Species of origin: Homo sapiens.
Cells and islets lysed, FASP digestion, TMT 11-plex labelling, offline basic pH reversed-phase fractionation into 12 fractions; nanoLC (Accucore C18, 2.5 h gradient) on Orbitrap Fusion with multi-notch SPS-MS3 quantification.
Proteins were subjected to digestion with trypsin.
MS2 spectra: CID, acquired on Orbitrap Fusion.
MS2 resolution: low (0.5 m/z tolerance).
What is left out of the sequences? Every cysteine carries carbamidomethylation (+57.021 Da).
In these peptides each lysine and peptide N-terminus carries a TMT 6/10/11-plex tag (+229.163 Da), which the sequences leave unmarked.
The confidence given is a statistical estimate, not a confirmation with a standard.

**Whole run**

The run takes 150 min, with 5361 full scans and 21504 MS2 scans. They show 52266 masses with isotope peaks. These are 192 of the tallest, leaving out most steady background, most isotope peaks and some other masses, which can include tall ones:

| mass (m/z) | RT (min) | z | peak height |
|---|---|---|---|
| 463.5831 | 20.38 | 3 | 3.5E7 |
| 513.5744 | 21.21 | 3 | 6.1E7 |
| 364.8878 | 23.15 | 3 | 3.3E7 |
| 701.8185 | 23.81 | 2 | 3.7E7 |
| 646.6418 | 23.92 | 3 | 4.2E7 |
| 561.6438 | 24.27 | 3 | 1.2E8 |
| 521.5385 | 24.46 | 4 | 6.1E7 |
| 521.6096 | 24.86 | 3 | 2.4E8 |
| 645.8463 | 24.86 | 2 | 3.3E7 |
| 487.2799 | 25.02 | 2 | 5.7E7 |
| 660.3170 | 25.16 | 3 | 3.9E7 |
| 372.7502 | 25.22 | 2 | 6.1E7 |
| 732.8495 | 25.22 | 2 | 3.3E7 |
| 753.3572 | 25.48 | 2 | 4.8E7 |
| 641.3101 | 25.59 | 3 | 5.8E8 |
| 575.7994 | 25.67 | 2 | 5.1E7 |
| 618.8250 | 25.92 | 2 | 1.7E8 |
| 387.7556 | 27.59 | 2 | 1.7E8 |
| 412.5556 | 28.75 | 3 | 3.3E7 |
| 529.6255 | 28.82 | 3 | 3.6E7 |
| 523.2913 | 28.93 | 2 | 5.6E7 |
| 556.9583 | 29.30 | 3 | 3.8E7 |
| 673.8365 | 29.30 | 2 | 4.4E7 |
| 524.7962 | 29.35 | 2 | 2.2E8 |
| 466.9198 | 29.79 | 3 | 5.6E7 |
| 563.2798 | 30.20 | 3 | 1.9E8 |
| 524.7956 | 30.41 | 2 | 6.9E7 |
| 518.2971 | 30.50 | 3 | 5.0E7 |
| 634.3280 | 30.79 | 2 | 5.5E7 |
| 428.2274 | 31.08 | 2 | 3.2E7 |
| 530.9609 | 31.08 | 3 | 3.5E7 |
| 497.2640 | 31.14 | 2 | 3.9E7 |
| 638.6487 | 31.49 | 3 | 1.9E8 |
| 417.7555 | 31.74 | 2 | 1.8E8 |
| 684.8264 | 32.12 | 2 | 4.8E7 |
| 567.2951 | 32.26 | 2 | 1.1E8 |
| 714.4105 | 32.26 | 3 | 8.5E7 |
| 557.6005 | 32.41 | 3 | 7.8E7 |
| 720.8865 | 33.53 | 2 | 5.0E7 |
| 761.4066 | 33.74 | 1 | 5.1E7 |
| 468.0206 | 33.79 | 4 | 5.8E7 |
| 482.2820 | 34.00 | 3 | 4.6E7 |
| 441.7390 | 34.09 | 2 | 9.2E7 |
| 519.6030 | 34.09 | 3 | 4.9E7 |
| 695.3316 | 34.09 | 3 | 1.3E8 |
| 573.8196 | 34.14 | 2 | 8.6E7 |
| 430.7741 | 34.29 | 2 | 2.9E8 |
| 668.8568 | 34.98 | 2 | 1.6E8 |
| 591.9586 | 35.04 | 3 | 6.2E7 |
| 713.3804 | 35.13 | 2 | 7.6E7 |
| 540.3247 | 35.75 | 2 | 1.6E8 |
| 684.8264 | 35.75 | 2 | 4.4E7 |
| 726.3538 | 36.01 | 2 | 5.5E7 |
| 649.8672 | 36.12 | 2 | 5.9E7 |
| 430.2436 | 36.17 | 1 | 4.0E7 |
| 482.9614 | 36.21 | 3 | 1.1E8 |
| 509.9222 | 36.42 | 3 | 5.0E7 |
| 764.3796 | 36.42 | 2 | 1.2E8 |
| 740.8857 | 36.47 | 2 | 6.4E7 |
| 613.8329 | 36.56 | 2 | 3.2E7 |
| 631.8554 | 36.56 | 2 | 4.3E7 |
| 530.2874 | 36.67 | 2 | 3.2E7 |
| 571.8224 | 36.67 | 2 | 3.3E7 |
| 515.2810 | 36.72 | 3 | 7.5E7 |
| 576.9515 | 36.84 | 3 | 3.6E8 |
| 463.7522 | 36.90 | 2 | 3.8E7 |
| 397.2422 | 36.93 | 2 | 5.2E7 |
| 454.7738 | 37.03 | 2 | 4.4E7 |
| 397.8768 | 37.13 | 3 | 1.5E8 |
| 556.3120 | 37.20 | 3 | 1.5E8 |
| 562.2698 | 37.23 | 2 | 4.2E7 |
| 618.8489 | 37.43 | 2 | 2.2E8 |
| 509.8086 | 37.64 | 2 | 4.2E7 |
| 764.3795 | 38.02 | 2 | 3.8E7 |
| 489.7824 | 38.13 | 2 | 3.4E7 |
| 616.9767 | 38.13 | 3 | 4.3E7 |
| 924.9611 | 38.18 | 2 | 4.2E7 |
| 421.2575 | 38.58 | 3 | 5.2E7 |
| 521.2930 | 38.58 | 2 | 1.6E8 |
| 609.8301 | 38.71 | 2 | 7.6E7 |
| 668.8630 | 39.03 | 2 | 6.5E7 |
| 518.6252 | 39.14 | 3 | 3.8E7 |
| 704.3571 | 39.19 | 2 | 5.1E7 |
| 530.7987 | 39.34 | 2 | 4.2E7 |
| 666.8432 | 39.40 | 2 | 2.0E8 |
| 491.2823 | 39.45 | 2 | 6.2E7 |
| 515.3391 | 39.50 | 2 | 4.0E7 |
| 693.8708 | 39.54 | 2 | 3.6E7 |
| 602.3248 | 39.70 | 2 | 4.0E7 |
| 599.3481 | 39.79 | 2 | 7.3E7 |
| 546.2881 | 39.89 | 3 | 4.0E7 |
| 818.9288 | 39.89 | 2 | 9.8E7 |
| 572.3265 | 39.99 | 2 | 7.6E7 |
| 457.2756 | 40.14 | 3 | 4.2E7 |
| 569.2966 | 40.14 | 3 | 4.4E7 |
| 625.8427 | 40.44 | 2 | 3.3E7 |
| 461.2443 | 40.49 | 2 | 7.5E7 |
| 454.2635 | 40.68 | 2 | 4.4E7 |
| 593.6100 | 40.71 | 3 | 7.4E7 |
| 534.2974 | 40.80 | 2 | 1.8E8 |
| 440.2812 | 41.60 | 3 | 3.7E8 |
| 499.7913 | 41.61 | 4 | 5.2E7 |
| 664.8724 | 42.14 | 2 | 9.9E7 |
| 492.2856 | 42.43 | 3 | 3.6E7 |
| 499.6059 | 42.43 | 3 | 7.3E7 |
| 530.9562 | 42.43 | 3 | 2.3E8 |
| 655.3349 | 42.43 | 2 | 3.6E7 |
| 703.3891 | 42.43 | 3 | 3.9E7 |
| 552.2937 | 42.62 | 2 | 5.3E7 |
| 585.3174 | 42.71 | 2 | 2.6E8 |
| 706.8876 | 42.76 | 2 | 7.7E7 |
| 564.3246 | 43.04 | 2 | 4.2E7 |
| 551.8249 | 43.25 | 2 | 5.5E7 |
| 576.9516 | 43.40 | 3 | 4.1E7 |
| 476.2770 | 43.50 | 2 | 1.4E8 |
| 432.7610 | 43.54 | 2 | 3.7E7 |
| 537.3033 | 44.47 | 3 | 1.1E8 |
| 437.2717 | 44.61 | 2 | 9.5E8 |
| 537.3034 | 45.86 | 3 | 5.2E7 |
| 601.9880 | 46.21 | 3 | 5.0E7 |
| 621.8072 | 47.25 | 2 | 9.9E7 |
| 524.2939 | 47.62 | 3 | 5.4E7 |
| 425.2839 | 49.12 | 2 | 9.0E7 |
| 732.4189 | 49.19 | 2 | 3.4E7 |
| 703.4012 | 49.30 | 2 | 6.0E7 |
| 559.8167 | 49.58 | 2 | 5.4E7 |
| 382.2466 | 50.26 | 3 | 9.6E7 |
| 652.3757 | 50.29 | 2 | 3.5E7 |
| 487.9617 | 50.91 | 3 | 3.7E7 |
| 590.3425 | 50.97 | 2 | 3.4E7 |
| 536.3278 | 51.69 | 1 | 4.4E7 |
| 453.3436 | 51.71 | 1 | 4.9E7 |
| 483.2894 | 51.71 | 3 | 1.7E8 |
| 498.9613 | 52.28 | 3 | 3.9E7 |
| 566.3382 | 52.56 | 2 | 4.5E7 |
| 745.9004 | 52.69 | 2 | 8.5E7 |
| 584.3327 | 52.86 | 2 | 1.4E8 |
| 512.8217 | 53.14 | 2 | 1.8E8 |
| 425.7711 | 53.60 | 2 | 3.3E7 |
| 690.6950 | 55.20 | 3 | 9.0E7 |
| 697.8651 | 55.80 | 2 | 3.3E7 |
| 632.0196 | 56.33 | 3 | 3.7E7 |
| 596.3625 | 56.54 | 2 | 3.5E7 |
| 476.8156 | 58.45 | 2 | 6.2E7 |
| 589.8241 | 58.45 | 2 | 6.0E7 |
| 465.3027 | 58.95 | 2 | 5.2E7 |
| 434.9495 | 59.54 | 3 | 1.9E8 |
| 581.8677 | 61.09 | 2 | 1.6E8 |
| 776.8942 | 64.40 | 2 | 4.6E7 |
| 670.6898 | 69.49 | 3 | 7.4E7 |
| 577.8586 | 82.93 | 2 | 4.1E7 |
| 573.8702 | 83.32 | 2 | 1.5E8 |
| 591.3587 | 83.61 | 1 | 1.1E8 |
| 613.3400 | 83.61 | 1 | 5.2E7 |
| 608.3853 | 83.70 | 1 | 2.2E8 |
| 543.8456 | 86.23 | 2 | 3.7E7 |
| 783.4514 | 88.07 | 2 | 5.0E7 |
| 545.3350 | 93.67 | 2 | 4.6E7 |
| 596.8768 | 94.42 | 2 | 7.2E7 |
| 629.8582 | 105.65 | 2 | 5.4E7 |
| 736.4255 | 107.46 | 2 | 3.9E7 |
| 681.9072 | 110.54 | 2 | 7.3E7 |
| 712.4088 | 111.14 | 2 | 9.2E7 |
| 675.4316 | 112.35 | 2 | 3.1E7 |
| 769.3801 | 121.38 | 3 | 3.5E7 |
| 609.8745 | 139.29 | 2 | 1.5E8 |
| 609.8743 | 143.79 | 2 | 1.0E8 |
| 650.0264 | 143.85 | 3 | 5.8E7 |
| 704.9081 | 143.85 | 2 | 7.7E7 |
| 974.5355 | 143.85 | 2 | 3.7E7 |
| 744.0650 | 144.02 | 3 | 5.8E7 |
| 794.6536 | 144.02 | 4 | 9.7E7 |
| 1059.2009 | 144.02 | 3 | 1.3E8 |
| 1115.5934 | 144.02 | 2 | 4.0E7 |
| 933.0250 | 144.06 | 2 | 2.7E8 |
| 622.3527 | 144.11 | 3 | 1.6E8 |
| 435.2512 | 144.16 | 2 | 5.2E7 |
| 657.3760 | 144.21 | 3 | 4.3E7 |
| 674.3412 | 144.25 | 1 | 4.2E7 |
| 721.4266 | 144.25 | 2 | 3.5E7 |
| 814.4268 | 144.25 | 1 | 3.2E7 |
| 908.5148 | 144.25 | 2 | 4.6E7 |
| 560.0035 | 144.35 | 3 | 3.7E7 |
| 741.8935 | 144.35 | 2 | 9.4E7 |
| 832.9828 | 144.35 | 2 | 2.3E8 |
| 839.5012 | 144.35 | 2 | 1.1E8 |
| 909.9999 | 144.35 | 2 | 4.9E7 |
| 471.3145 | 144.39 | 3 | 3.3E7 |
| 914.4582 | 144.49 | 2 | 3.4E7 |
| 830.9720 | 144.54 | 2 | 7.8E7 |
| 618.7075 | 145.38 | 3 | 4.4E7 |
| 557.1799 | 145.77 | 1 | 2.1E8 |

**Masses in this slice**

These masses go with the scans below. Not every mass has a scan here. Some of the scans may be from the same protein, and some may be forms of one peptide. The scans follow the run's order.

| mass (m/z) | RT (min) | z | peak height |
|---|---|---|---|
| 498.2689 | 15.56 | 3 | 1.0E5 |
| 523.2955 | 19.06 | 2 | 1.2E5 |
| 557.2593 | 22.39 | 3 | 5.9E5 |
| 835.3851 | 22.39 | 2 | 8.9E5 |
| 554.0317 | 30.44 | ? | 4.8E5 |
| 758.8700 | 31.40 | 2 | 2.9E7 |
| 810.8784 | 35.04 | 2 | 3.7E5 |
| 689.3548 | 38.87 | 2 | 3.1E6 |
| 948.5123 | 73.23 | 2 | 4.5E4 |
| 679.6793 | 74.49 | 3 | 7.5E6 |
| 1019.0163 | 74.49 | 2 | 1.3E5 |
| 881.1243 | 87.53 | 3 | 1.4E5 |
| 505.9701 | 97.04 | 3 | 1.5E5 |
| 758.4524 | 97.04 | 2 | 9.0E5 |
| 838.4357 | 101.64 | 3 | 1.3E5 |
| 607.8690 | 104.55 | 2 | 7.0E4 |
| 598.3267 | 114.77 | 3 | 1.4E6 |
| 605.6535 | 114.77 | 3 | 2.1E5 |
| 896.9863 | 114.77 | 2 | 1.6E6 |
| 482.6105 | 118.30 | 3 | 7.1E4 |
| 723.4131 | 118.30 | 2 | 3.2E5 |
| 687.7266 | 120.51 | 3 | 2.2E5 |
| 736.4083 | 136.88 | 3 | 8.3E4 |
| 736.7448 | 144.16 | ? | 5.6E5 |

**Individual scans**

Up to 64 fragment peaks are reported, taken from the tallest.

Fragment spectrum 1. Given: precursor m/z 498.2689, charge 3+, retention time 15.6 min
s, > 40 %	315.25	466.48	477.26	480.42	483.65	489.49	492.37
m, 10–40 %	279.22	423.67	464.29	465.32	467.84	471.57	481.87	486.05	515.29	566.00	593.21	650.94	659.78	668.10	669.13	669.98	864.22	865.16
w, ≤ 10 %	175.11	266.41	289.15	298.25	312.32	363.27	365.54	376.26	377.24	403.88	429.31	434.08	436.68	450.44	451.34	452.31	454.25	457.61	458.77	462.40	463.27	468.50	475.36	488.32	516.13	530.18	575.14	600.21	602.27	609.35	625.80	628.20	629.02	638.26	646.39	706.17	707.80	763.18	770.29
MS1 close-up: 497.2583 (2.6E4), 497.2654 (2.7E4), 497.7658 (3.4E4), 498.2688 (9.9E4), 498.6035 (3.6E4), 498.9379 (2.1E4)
Plausible peptides:
- GRADTGLETSTR (secure)
Source protein: Double-strand break repair protein MRE11 (MRE11, P49959)
Ion assignments:
b4(2+) 315.25
precursor-H2O(3+) 492.37
y8 864.22
y4 464.29
b8(2+) 515.29
b11-H2O(2+) 650.94
b11(2+) 659.78
y8 13C 865.16
y5 593.21
y8-H2O(2+) 423.67
b9(2+) 566.00
b10(2+) 609.35
y1 175.11
y6 706.17
y3 363.27

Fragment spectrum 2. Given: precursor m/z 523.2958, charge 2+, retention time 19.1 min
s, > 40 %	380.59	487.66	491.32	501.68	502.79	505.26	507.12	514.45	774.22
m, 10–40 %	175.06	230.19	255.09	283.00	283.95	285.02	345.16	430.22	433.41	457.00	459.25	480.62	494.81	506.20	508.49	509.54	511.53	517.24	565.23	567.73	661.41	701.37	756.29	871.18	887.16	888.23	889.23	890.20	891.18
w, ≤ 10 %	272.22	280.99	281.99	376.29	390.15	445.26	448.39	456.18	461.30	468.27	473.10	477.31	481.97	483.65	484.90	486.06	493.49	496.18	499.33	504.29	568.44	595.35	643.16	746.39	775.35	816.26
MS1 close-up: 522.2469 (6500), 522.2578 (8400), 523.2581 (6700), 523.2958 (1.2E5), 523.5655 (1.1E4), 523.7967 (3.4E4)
Plausible peptides:
- DQSTIPR (secure)
Source protein: Serine/threonine-protein kinase SMG1 (SMG1, Q96Q15)
Ion assignments:
precursor-H2O(2+) 514.45
b5 774.22
y6 701.37
b1 345.16
b4 661.41
y2-NH3 255.09
y1 175.06
b5-H2O 756.29
b2 473.10
y4 486.06
y4-H2O 468.27
a2 445.26
y2 272.22
b2-NH3 456.18
b4-H2O 643.16
a5 746.39
b5 13C 775.35

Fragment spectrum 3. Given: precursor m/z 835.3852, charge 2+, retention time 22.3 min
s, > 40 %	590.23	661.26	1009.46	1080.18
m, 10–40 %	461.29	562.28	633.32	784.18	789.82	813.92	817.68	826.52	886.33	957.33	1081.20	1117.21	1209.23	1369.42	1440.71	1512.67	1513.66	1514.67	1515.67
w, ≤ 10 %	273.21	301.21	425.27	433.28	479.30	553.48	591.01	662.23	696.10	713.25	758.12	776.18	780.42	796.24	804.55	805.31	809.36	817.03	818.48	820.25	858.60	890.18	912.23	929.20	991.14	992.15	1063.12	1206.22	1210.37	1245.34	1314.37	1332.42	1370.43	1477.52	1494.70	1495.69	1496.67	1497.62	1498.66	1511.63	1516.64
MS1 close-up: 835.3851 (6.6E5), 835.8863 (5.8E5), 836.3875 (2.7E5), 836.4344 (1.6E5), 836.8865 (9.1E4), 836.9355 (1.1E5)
Plausible peptides:
- ACEAPQACQSYR (secure)
Source protein: Thrombospondin type-1 domain-containing protein 7A (THSD7A, Q9UPZ6)
Ion assignments:
y8 1009.46
b4 661.26
b3 590.23
y9 1080.18
y11 1369.42
precursor-H2O(2+) 826.52
b7 957.33
a3 562.28
b6 886.33
y10 1209.23
y9 13C 1081.20
b2 461.29
y6 784.18
a4 633.32
b8 1117.21
b1 301.21
b9 1245.34
b11 1495.69
y5 713.25
b10 1332.42
b4 13C 662.23
a2 433.28
y11 13C 1370.43
y8-NH3 992.15
b5 758.12
a1 273.21
y3 425.27
y5-NH3 696.10
b11-H2O 1477.52
y7 912.23
b11 13C 1496.67
y10 13C 1210.37
b10-H2O 1314.37

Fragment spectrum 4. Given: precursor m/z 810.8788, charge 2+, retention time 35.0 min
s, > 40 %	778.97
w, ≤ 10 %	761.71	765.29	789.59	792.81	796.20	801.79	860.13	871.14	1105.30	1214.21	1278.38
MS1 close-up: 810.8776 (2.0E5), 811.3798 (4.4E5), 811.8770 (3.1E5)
Plausible peptides:
- LGCGGSPCSPM[Oxidation]PR (probable)
Source protein: Multiple epidermal growth factor-like domains protein 8 (MEGF8, Q7Z7M0)
Ion assignments:
b9 1105.30

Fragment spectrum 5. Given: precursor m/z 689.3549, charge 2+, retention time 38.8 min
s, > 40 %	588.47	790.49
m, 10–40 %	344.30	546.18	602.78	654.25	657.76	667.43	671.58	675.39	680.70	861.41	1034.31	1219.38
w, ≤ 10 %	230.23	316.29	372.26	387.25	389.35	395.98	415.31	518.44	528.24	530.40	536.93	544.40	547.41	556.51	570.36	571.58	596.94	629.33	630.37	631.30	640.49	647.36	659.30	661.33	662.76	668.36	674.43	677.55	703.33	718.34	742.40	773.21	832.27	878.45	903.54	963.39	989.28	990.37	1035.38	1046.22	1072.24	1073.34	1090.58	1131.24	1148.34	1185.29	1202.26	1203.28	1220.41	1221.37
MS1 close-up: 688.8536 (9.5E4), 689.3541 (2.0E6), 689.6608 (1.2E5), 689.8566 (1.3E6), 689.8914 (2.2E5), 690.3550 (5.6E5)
Plausible peptides:
- NAMEDAQTLR (secure)
Source protein: Annexin A4 (ANXA4, P09525)
Ion assignments:
b5 790.49
y5 588.47
precursor-H2O(2+) 680.70
b3 546.18
b6 861.41
b4 675.39
b1 344.30
y9 1034.31
y8 963.39
b7 989.28
y6 703.33
b2 415.31
b8 1090.58
y7 832.27
a2 387.25
b5-NH3 773.21
a1 316.29
y3-NH3 372.26
b3-H2O 528.24
y5-H2O 570.36
a4 647.36
y9 13C 1035.38
b7 13C 990.37

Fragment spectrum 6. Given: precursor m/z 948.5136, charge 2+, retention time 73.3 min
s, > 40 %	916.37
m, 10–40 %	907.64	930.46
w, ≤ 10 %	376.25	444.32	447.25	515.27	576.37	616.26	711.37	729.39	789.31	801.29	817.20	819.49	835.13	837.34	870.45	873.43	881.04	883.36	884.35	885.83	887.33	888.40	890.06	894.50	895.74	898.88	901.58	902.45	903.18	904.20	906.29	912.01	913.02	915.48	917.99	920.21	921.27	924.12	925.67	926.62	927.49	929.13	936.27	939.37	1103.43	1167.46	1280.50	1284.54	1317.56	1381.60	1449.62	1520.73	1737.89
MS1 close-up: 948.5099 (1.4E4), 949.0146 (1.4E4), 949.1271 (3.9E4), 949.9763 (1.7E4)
Plausible peptides:
- TLATLSENNM[Oxidation]EAK (probable)
Source protein: Large ribosomal subunit protein mL46 (MRPL46, Q9H2W6)
Ion assignments:
precursor-H2O(2+) 939.37
y8 1167.46
b3 515.27
b5 729.39
y2 447.25
y1 376.25
y5 837.34
b11 1449.62

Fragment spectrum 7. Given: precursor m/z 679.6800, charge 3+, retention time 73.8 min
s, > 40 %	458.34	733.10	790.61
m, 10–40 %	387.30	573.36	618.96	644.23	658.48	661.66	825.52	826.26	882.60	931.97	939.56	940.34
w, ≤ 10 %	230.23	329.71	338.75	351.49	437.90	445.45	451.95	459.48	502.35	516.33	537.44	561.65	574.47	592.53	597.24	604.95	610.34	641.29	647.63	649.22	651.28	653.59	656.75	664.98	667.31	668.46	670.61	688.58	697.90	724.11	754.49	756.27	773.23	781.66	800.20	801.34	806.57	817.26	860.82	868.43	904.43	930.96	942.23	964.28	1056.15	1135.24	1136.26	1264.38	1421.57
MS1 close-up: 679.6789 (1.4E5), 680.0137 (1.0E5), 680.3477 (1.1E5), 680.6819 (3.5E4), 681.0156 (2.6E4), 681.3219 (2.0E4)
Plausible peptides:
- SAGGRDEGNYLDDALVR (secure)
Source protein: Annexin A4 (ANXA4, P09525)
Ion assignments:
b13(2+) 790.61
b12(2+) 733.10
y4 458.34
b15(2+) 882.60
y5 573.36
b5 658.48
b14(2+) 826.26
y15(2+) 825.52
b16(2+) 931.97
y3 387.30
b10(2+) 618.96
b7(2+) 451.95
b13-H2O(2+) 781.66
y6 688.58
y7 801.34
b9(2+) 537.44
y4 13C 459.48
y5 13C 574.47
b5-NH3 641.29
b5(2+) 329.71
b4 502.35

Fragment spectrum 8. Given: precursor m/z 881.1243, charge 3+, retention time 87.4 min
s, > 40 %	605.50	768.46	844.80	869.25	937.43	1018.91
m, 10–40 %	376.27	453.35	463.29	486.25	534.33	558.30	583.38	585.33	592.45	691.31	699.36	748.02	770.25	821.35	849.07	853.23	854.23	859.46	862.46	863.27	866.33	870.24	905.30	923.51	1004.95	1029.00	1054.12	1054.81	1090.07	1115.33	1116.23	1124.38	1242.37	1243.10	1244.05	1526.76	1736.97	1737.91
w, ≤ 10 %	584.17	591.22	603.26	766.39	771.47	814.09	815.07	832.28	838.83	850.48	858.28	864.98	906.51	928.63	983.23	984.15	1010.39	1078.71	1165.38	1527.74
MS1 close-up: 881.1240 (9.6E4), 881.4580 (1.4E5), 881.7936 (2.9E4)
Plausible peptides:
- GAQVNAVNQN[Ammonia-loss]GCTPLHYAASK (uncertain)
- GAQVNAVN[Ammonia-loss]QNGCTPLHYAASK (outside chance)
These differ only in where the modification sits.
Source protein: 26S proteasome non-ATPase regulatory subunit 10 (PSMD10, O75832), if the peptide is right
Ion assignments (best match):
y5 768.46
b16(2+) 937.43
y4 605.50
b15(2+) 869.25
b17(2+) 1018.91
y8 1115.33
b6 770.25
y6 905.30
y3 534.33
b13 1526.76
b19(2+) 1090.07
y2 463.29
b18(2+) 1054.81
y8(2+) 558.30
y17(2+) 1029.00
y6(2+) 453.35
b15 1736.97
b5 699.36
b4 585.33
b3 486.25
y1 376.27
y8 13C 1116.23
b15 13C 1737.91
b16-H2O(2+) 928.63
b13 13C 1527.74
y18(2+) 1078.71

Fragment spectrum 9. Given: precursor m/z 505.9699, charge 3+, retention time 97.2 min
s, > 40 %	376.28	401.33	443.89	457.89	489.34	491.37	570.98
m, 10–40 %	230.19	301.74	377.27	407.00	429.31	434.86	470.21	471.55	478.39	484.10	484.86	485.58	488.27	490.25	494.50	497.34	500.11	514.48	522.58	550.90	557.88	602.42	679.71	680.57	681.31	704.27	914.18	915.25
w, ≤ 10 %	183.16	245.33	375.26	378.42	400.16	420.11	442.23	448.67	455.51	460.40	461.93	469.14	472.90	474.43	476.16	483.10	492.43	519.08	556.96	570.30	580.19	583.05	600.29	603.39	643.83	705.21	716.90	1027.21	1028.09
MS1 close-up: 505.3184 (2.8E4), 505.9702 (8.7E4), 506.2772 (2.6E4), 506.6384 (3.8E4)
Plausible peptides:
- QGCEPILIK (secure)
Source protein: Secreted frizzled-related protein 3 (FRZB, Q92765)
Ion assignments:
y2 489.34
b8(2+) 570.98
y1 376.28
b6(2+) 457.89
b5(2+) 401.33
b7(2+) 514.48
y3 602.42
b4 704.27
y5(2+) 407.00
y6(2+) 471.55
y1 13C 377.27
y3(2+) 301.74
y2 13C 490.25
precursor-H2O(3+) 500.11
y3 13C 603.39
b6-H2O(2+) 448.67
b4 13C 705.21
y2(2+) 245.33

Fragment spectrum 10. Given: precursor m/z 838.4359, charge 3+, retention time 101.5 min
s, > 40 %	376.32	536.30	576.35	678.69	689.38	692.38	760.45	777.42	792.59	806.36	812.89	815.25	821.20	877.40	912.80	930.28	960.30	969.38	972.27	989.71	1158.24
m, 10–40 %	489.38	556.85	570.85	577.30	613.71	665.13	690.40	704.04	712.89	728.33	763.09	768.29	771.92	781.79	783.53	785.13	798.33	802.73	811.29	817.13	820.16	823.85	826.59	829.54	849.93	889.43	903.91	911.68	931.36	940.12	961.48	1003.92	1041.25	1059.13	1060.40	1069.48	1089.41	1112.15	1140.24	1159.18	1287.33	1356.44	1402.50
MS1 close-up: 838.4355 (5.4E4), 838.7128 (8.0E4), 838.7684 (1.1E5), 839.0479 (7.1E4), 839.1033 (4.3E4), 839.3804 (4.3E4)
Plausible peptides:
- DQGLGDN[Deamidated]GATQHEAEALSLK (secure)
Source protein: Nesprin-2 (SYNE2, Q8WXH0)
Ion assignments:
y13(2+) 792.59
b13(2+) 777.42
b16(2+) 912.80
b7 930.28
b15(2+) 877.40
y7 960.30
y3 576.35
b6 815.25
b17(2+) 969.38
y5 760.45
b14(2+) 812.89
y4 689.38
y1 376.32
y8 1089.41
b12(2+) 712.89
y6 889.43
y7 13C 961.48
b16-H2O(2+) 903.91
y2 489.38
b11 1287.33
y14(2+) 849.93
y11(2+) 728.33
y13-H2O(2+) 783.53
b7 13C 931.36
b6-NH3 798.33
y9(2+) 613.71
b19(2+) 1069.48
y4 13C 690.40
y3 13C 577.30
b13-H2O(2+) 768.29

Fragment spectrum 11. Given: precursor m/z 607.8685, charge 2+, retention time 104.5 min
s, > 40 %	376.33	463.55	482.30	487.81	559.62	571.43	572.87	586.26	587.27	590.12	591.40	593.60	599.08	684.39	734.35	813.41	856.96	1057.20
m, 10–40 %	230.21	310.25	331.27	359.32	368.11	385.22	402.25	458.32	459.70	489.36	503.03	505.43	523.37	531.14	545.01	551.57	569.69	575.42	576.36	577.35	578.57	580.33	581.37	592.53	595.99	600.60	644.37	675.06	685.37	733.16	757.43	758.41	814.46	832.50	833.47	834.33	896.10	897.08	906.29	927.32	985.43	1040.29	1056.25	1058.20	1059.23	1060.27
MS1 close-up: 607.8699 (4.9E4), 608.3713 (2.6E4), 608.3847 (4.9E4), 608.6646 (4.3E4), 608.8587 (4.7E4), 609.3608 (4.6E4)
Plausible peptides:
- EVILENIR (favoured)
- EVLLENLR (outside chance)
These differ only by I and L, which have the same mass.
Source protein: Nesprin-2 (SYNE2, Q8WXH0) (or a close relative)
Ion assignments (best match):
precursor-H2O(2+) 599.08
b4 684.39
b5 813.41
b3 571.43
b6 927.32
y3 402.25
y3-NH3 385.22
b1 359.32
b2 458.32
y6 757.43
y5 644.37
y4 531.14
b4 13C 685.37
b5 13C 814.46
a1 331.27
y6 13C 758.41

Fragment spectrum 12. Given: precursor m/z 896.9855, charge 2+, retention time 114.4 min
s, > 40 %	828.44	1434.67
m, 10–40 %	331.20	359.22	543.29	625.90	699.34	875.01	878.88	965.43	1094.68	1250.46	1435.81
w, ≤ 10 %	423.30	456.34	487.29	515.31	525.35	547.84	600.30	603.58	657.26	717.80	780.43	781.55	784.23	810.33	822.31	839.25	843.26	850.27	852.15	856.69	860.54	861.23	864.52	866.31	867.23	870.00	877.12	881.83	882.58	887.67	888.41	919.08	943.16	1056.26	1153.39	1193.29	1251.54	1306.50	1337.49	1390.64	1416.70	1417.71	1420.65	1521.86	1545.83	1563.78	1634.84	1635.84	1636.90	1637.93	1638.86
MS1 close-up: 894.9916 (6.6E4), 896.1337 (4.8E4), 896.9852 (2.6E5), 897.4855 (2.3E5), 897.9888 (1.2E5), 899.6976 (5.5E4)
Plausible peptides:
- EPSPPIDEVINTPR (secure)
Source protein: Importin subunit alpha-7 (KPNA6, O60684)
Ion assignments:
y13 1434.67
y7 828.44
b1 359.22
b7 965.43
y13 13C 1435.81
y11(2+) 625.90
y11 1250.46
a1 331.20
b8 1094.68
b3 543.29
y6 699.34
y10 1153.39
y11 13C 1251.54
b10 1306.50
b6 850.27
b11 1420.65
y7-H2O 810.33
a3 515.31
y13-H2O 1416.70
y12 1337.49
y5 600.30
b12 1521.86
b2 456.34
b3-H2O 525.35
y4 487.29
y13(2+) 717.80
a6 822.31

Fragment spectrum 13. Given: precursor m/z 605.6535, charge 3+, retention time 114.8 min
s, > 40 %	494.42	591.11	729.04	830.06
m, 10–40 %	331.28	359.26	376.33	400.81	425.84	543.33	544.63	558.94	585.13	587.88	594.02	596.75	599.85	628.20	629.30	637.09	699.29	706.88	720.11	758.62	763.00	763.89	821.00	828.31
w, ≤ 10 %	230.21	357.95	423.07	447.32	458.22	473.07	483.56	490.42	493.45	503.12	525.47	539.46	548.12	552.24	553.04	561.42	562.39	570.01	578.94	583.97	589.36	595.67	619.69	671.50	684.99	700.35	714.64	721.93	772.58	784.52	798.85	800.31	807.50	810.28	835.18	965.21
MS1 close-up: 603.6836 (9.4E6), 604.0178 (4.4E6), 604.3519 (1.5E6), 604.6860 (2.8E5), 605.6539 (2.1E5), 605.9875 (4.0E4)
Relative to scan 12, the neutral mass is about 21.98 Da heavier. Shared peaks include scan 12's b1, b3, y6 and y7. Shifted by that mass, divided by the ion's charge: scan 12's y11(2+) to 637.09, y13(2+) to 729.04.
Plausible peptides:
- EPSPPIDEVINTPR and a sodium ion in place of a proton (+21.982 Da), position not fixed by the fragments (probable)
Source protein: Importin subunit alpha-7 (KPNA6, O60684)
Ion assignments:
y13(2+) 729.04
b7(2+) 494.42
y7 828.31
b1 359.26
b8(2+) 558.94
b3 543.33
b13(2+) 821.00
y11(2+) 637.09
y6 699.29
b11(2+) 721.93
b12(2+) 772.58
y8 965.21
y6 13C 700.35

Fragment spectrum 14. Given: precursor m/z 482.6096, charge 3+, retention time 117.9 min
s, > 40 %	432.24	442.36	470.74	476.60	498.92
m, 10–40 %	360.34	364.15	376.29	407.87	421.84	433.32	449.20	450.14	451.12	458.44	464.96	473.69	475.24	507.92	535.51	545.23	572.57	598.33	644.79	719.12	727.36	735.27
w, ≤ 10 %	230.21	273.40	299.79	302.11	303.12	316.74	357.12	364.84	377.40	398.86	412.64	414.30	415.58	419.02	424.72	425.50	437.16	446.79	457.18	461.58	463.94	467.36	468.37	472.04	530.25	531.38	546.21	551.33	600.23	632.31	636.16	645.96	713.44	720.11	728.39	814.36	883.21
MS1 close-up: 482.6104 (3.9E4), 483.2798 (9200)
Plausible peptides:
- LAALESSIEQR (secure)
Source protein: Serine/threonine-protein kinase SMG1 (SMG1, Q96Q15)
Ion assignments:
precursor-H2O(3+) 476.60
b7-H2O(2+) 442.36
y3 432.24
b8-H2O(2+) 498.92
y4 545.23
y6(2+) 360.34
b6(2+) 407.87
b8(2+) or y9-H2O(2+) 507.92
b5(2+) 364.15
b4 598.33
b9(2+) 572.57
b5 727.36
y6 719.12
b2 414.30
y5 632.31
y7(2+) 424.72
y2 303.12
y4 13C 546.21
b5 13C 728.39
y5(2+) 316.74
b6 814.36
a3 457.18
y6 13C 720.11

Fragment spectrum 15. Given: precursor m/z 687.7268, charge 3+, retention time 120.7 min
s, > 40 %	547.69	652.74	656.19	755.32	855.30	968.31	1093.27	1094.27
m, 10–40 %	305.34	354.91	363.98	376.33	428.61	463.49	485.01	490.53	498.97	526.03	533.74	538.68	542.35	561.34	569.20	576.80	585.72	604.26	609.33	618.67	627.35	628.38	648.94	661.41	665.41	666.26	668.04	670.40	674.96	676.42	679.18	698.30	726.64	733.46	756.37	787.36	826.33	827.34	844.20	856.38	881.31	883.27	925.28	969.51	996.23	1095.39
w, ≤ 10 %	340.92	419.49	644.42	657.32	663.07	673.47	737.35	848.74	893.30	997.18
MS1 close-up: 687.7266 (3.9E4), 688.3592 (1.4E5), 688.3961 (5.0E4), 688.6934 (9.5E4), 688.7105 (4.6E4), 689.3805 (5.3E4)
Plausible peptides:
- APQTVELPAVAGHTLTAR (secure)
Source protein: Multiple epidermal growth factor-like domains protein 8 (MEGF8, Q7Z7M0)
Ion assignments:
y11(2+) 547.69
b7 968.31
b6 855.30
y11 1093.27
y11 13C 1094.27
y7 755.32
b7 13C 969.51
y8 826.33
b6 13C 856.38
b4 627.35
y8 13C 827.34
b10-H2O(2+) or b4-H2O 609.33
y7 13C 756.37
y10 996.23
b3 526.03
y10(2+) 498.97
y5 561.34
y6 698.30
y9 925.28
y9(2+) 463.49
y10 13C 997.18

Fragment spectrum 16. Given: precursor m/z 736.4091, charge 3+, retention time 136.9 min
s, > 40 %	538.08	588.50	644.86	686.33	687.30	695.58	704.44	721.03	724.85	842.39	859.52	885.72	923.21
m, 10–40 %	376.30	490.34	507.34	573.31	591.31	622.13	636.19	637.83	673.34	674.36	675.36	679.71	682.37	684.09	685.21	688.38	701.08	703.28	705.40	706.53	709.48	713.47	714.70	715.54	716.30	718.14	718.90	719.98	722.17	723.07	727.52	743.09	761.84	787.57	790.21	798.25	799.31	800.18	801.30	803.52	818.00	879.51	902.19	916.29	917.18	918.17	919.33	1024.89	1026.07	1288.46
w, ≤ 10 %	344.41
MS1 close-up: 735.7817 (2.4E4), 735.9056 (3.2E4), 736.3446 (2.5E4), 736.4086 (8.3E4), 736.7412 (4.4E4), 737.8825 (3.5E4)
Plausible peptides:
- QLN[Deamidated]GFQQEITLNTNK (probable)
Source protein: Nesprin-2 (SYNE2, Q8WXH0)
Ion assignments:
b8(2+) 588.50
b10-H2O(2+) 686.33
b13(2+) 859.52
b10(2+) 695.58
b9(2+) 644.86
b11-H2O(2+) 743.09
y2 490.34
y3 591.31
y1 376.30
y10(2+) 709.48

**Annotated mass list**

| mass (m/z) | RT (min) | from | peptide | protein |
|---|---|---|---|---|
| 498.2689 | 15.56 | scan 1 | GRADTGLETSTR | MRE11 |
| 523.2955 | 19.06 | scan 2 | DQSTIPR | SMG1 |
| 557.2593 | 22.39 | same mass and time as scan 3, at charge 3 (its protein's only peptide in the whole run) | ACEAPQACQSYR | THSD7A (rests on one peptide) |
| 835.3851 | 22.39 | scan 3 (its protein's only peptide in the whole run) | ACEAPQACQSYR | THSD7A (rests on one peptide) |
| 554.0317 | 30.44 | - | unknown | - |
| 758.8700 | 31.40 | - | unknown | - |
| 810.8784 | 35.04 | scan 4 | LGCGGSPCSPM[Oxidation]PR | MEGF8 |
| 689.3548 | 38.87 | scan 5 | NAMEDAQTLR | ANXA4 |
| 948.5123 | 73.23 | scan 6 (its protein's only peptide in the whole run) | TLATLSENNM[Oxidation]EAK | MRPL46 (rests on one peptide) |
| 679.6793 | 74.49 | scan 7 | SAGGRDEGNYLDDALVR | ANXA4 |
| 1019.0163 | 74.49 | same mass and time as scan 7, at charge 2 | SAGGRDEGNYLDDALVR | ANXA4 |
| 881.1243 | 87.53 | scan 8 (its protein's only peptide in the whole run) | GAQVNAVNQN[Ammonia-loss]GCTPLHYAASK (only a guess) | PSMD10, if the peptide is right (rests on one peptide) |
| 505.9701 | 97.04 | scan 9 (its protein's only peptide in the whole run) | QGCEPILIK | FRZB (rests on one peptide) |
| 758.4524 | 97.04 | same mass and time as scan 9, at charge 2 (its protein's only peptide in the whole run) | QGCEPILIK | FRZB (rests on one peptide) |
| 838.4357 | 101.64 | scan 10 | DQGLGDN[Deamidated]GATQHEAEALSLK | SYNE2 |
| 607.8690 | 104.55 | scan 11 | EVILENIR (I or L uncertain) | SYNE2 (or a close relative) |
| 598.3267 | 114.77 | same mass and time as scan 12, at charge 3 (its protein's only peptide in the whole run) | EPSPPIDEVINTPR | KPNA6 (rests on one peptide) |
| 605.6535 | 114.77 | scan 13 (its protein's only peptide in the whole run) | EPSPPIDEVINTPR, carrying a sodium ion in place of a proton (+21.982 Da) at an undetermined site | KPNA6 (rests on one peptide) |
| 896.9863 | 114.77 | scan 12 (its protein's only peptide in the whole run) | EPSPPIDEVINTPR | KPNA6 (rests on one peptide) |
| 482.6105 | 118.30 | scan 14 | LAALESSIEQR | SMG1 |
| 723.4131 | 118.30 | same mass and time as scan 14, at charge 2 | LAALESSIEQR | SMG1 |
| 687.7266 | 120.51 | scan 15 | APQTVELPAVAGHTLTAR | MEGF8 |
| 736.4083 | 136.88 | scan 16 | QLN[Deamidated]GFQQEITLNTNK | SYNE2 |
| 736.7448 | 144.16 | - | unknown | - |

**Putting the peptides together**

- Scans 2 and 14: 2 peptides of Serine/threonine-protein kinase SMG1 (SMG1, Q96Q15). These scans cover residues 897-903 and 3250-3260 of its 3661 residues.
- Scans 4 and 15: 2 peptides of Multiple epidermal growth factor-like domains protein 8 (MEGF8, Q7Z7M0). These scans cover residues 1611-1628 and 1908-1920 of its 2845 residues.
- Scans 5 and 7: 2 peptides of Annexin A4 (ANXA4, P09525). These scans cover residues 15-24 and 156-172 of its 319 residues.
- Scans 10, 11 and 16: 3 peptides of Nesprin-2 (SYNE2, Q8WXH0). These scans cover residues 3931-3938, 4299-4318 and 6285-6299 of its 6885 residues. 1 of the peptides could also come from a close relative.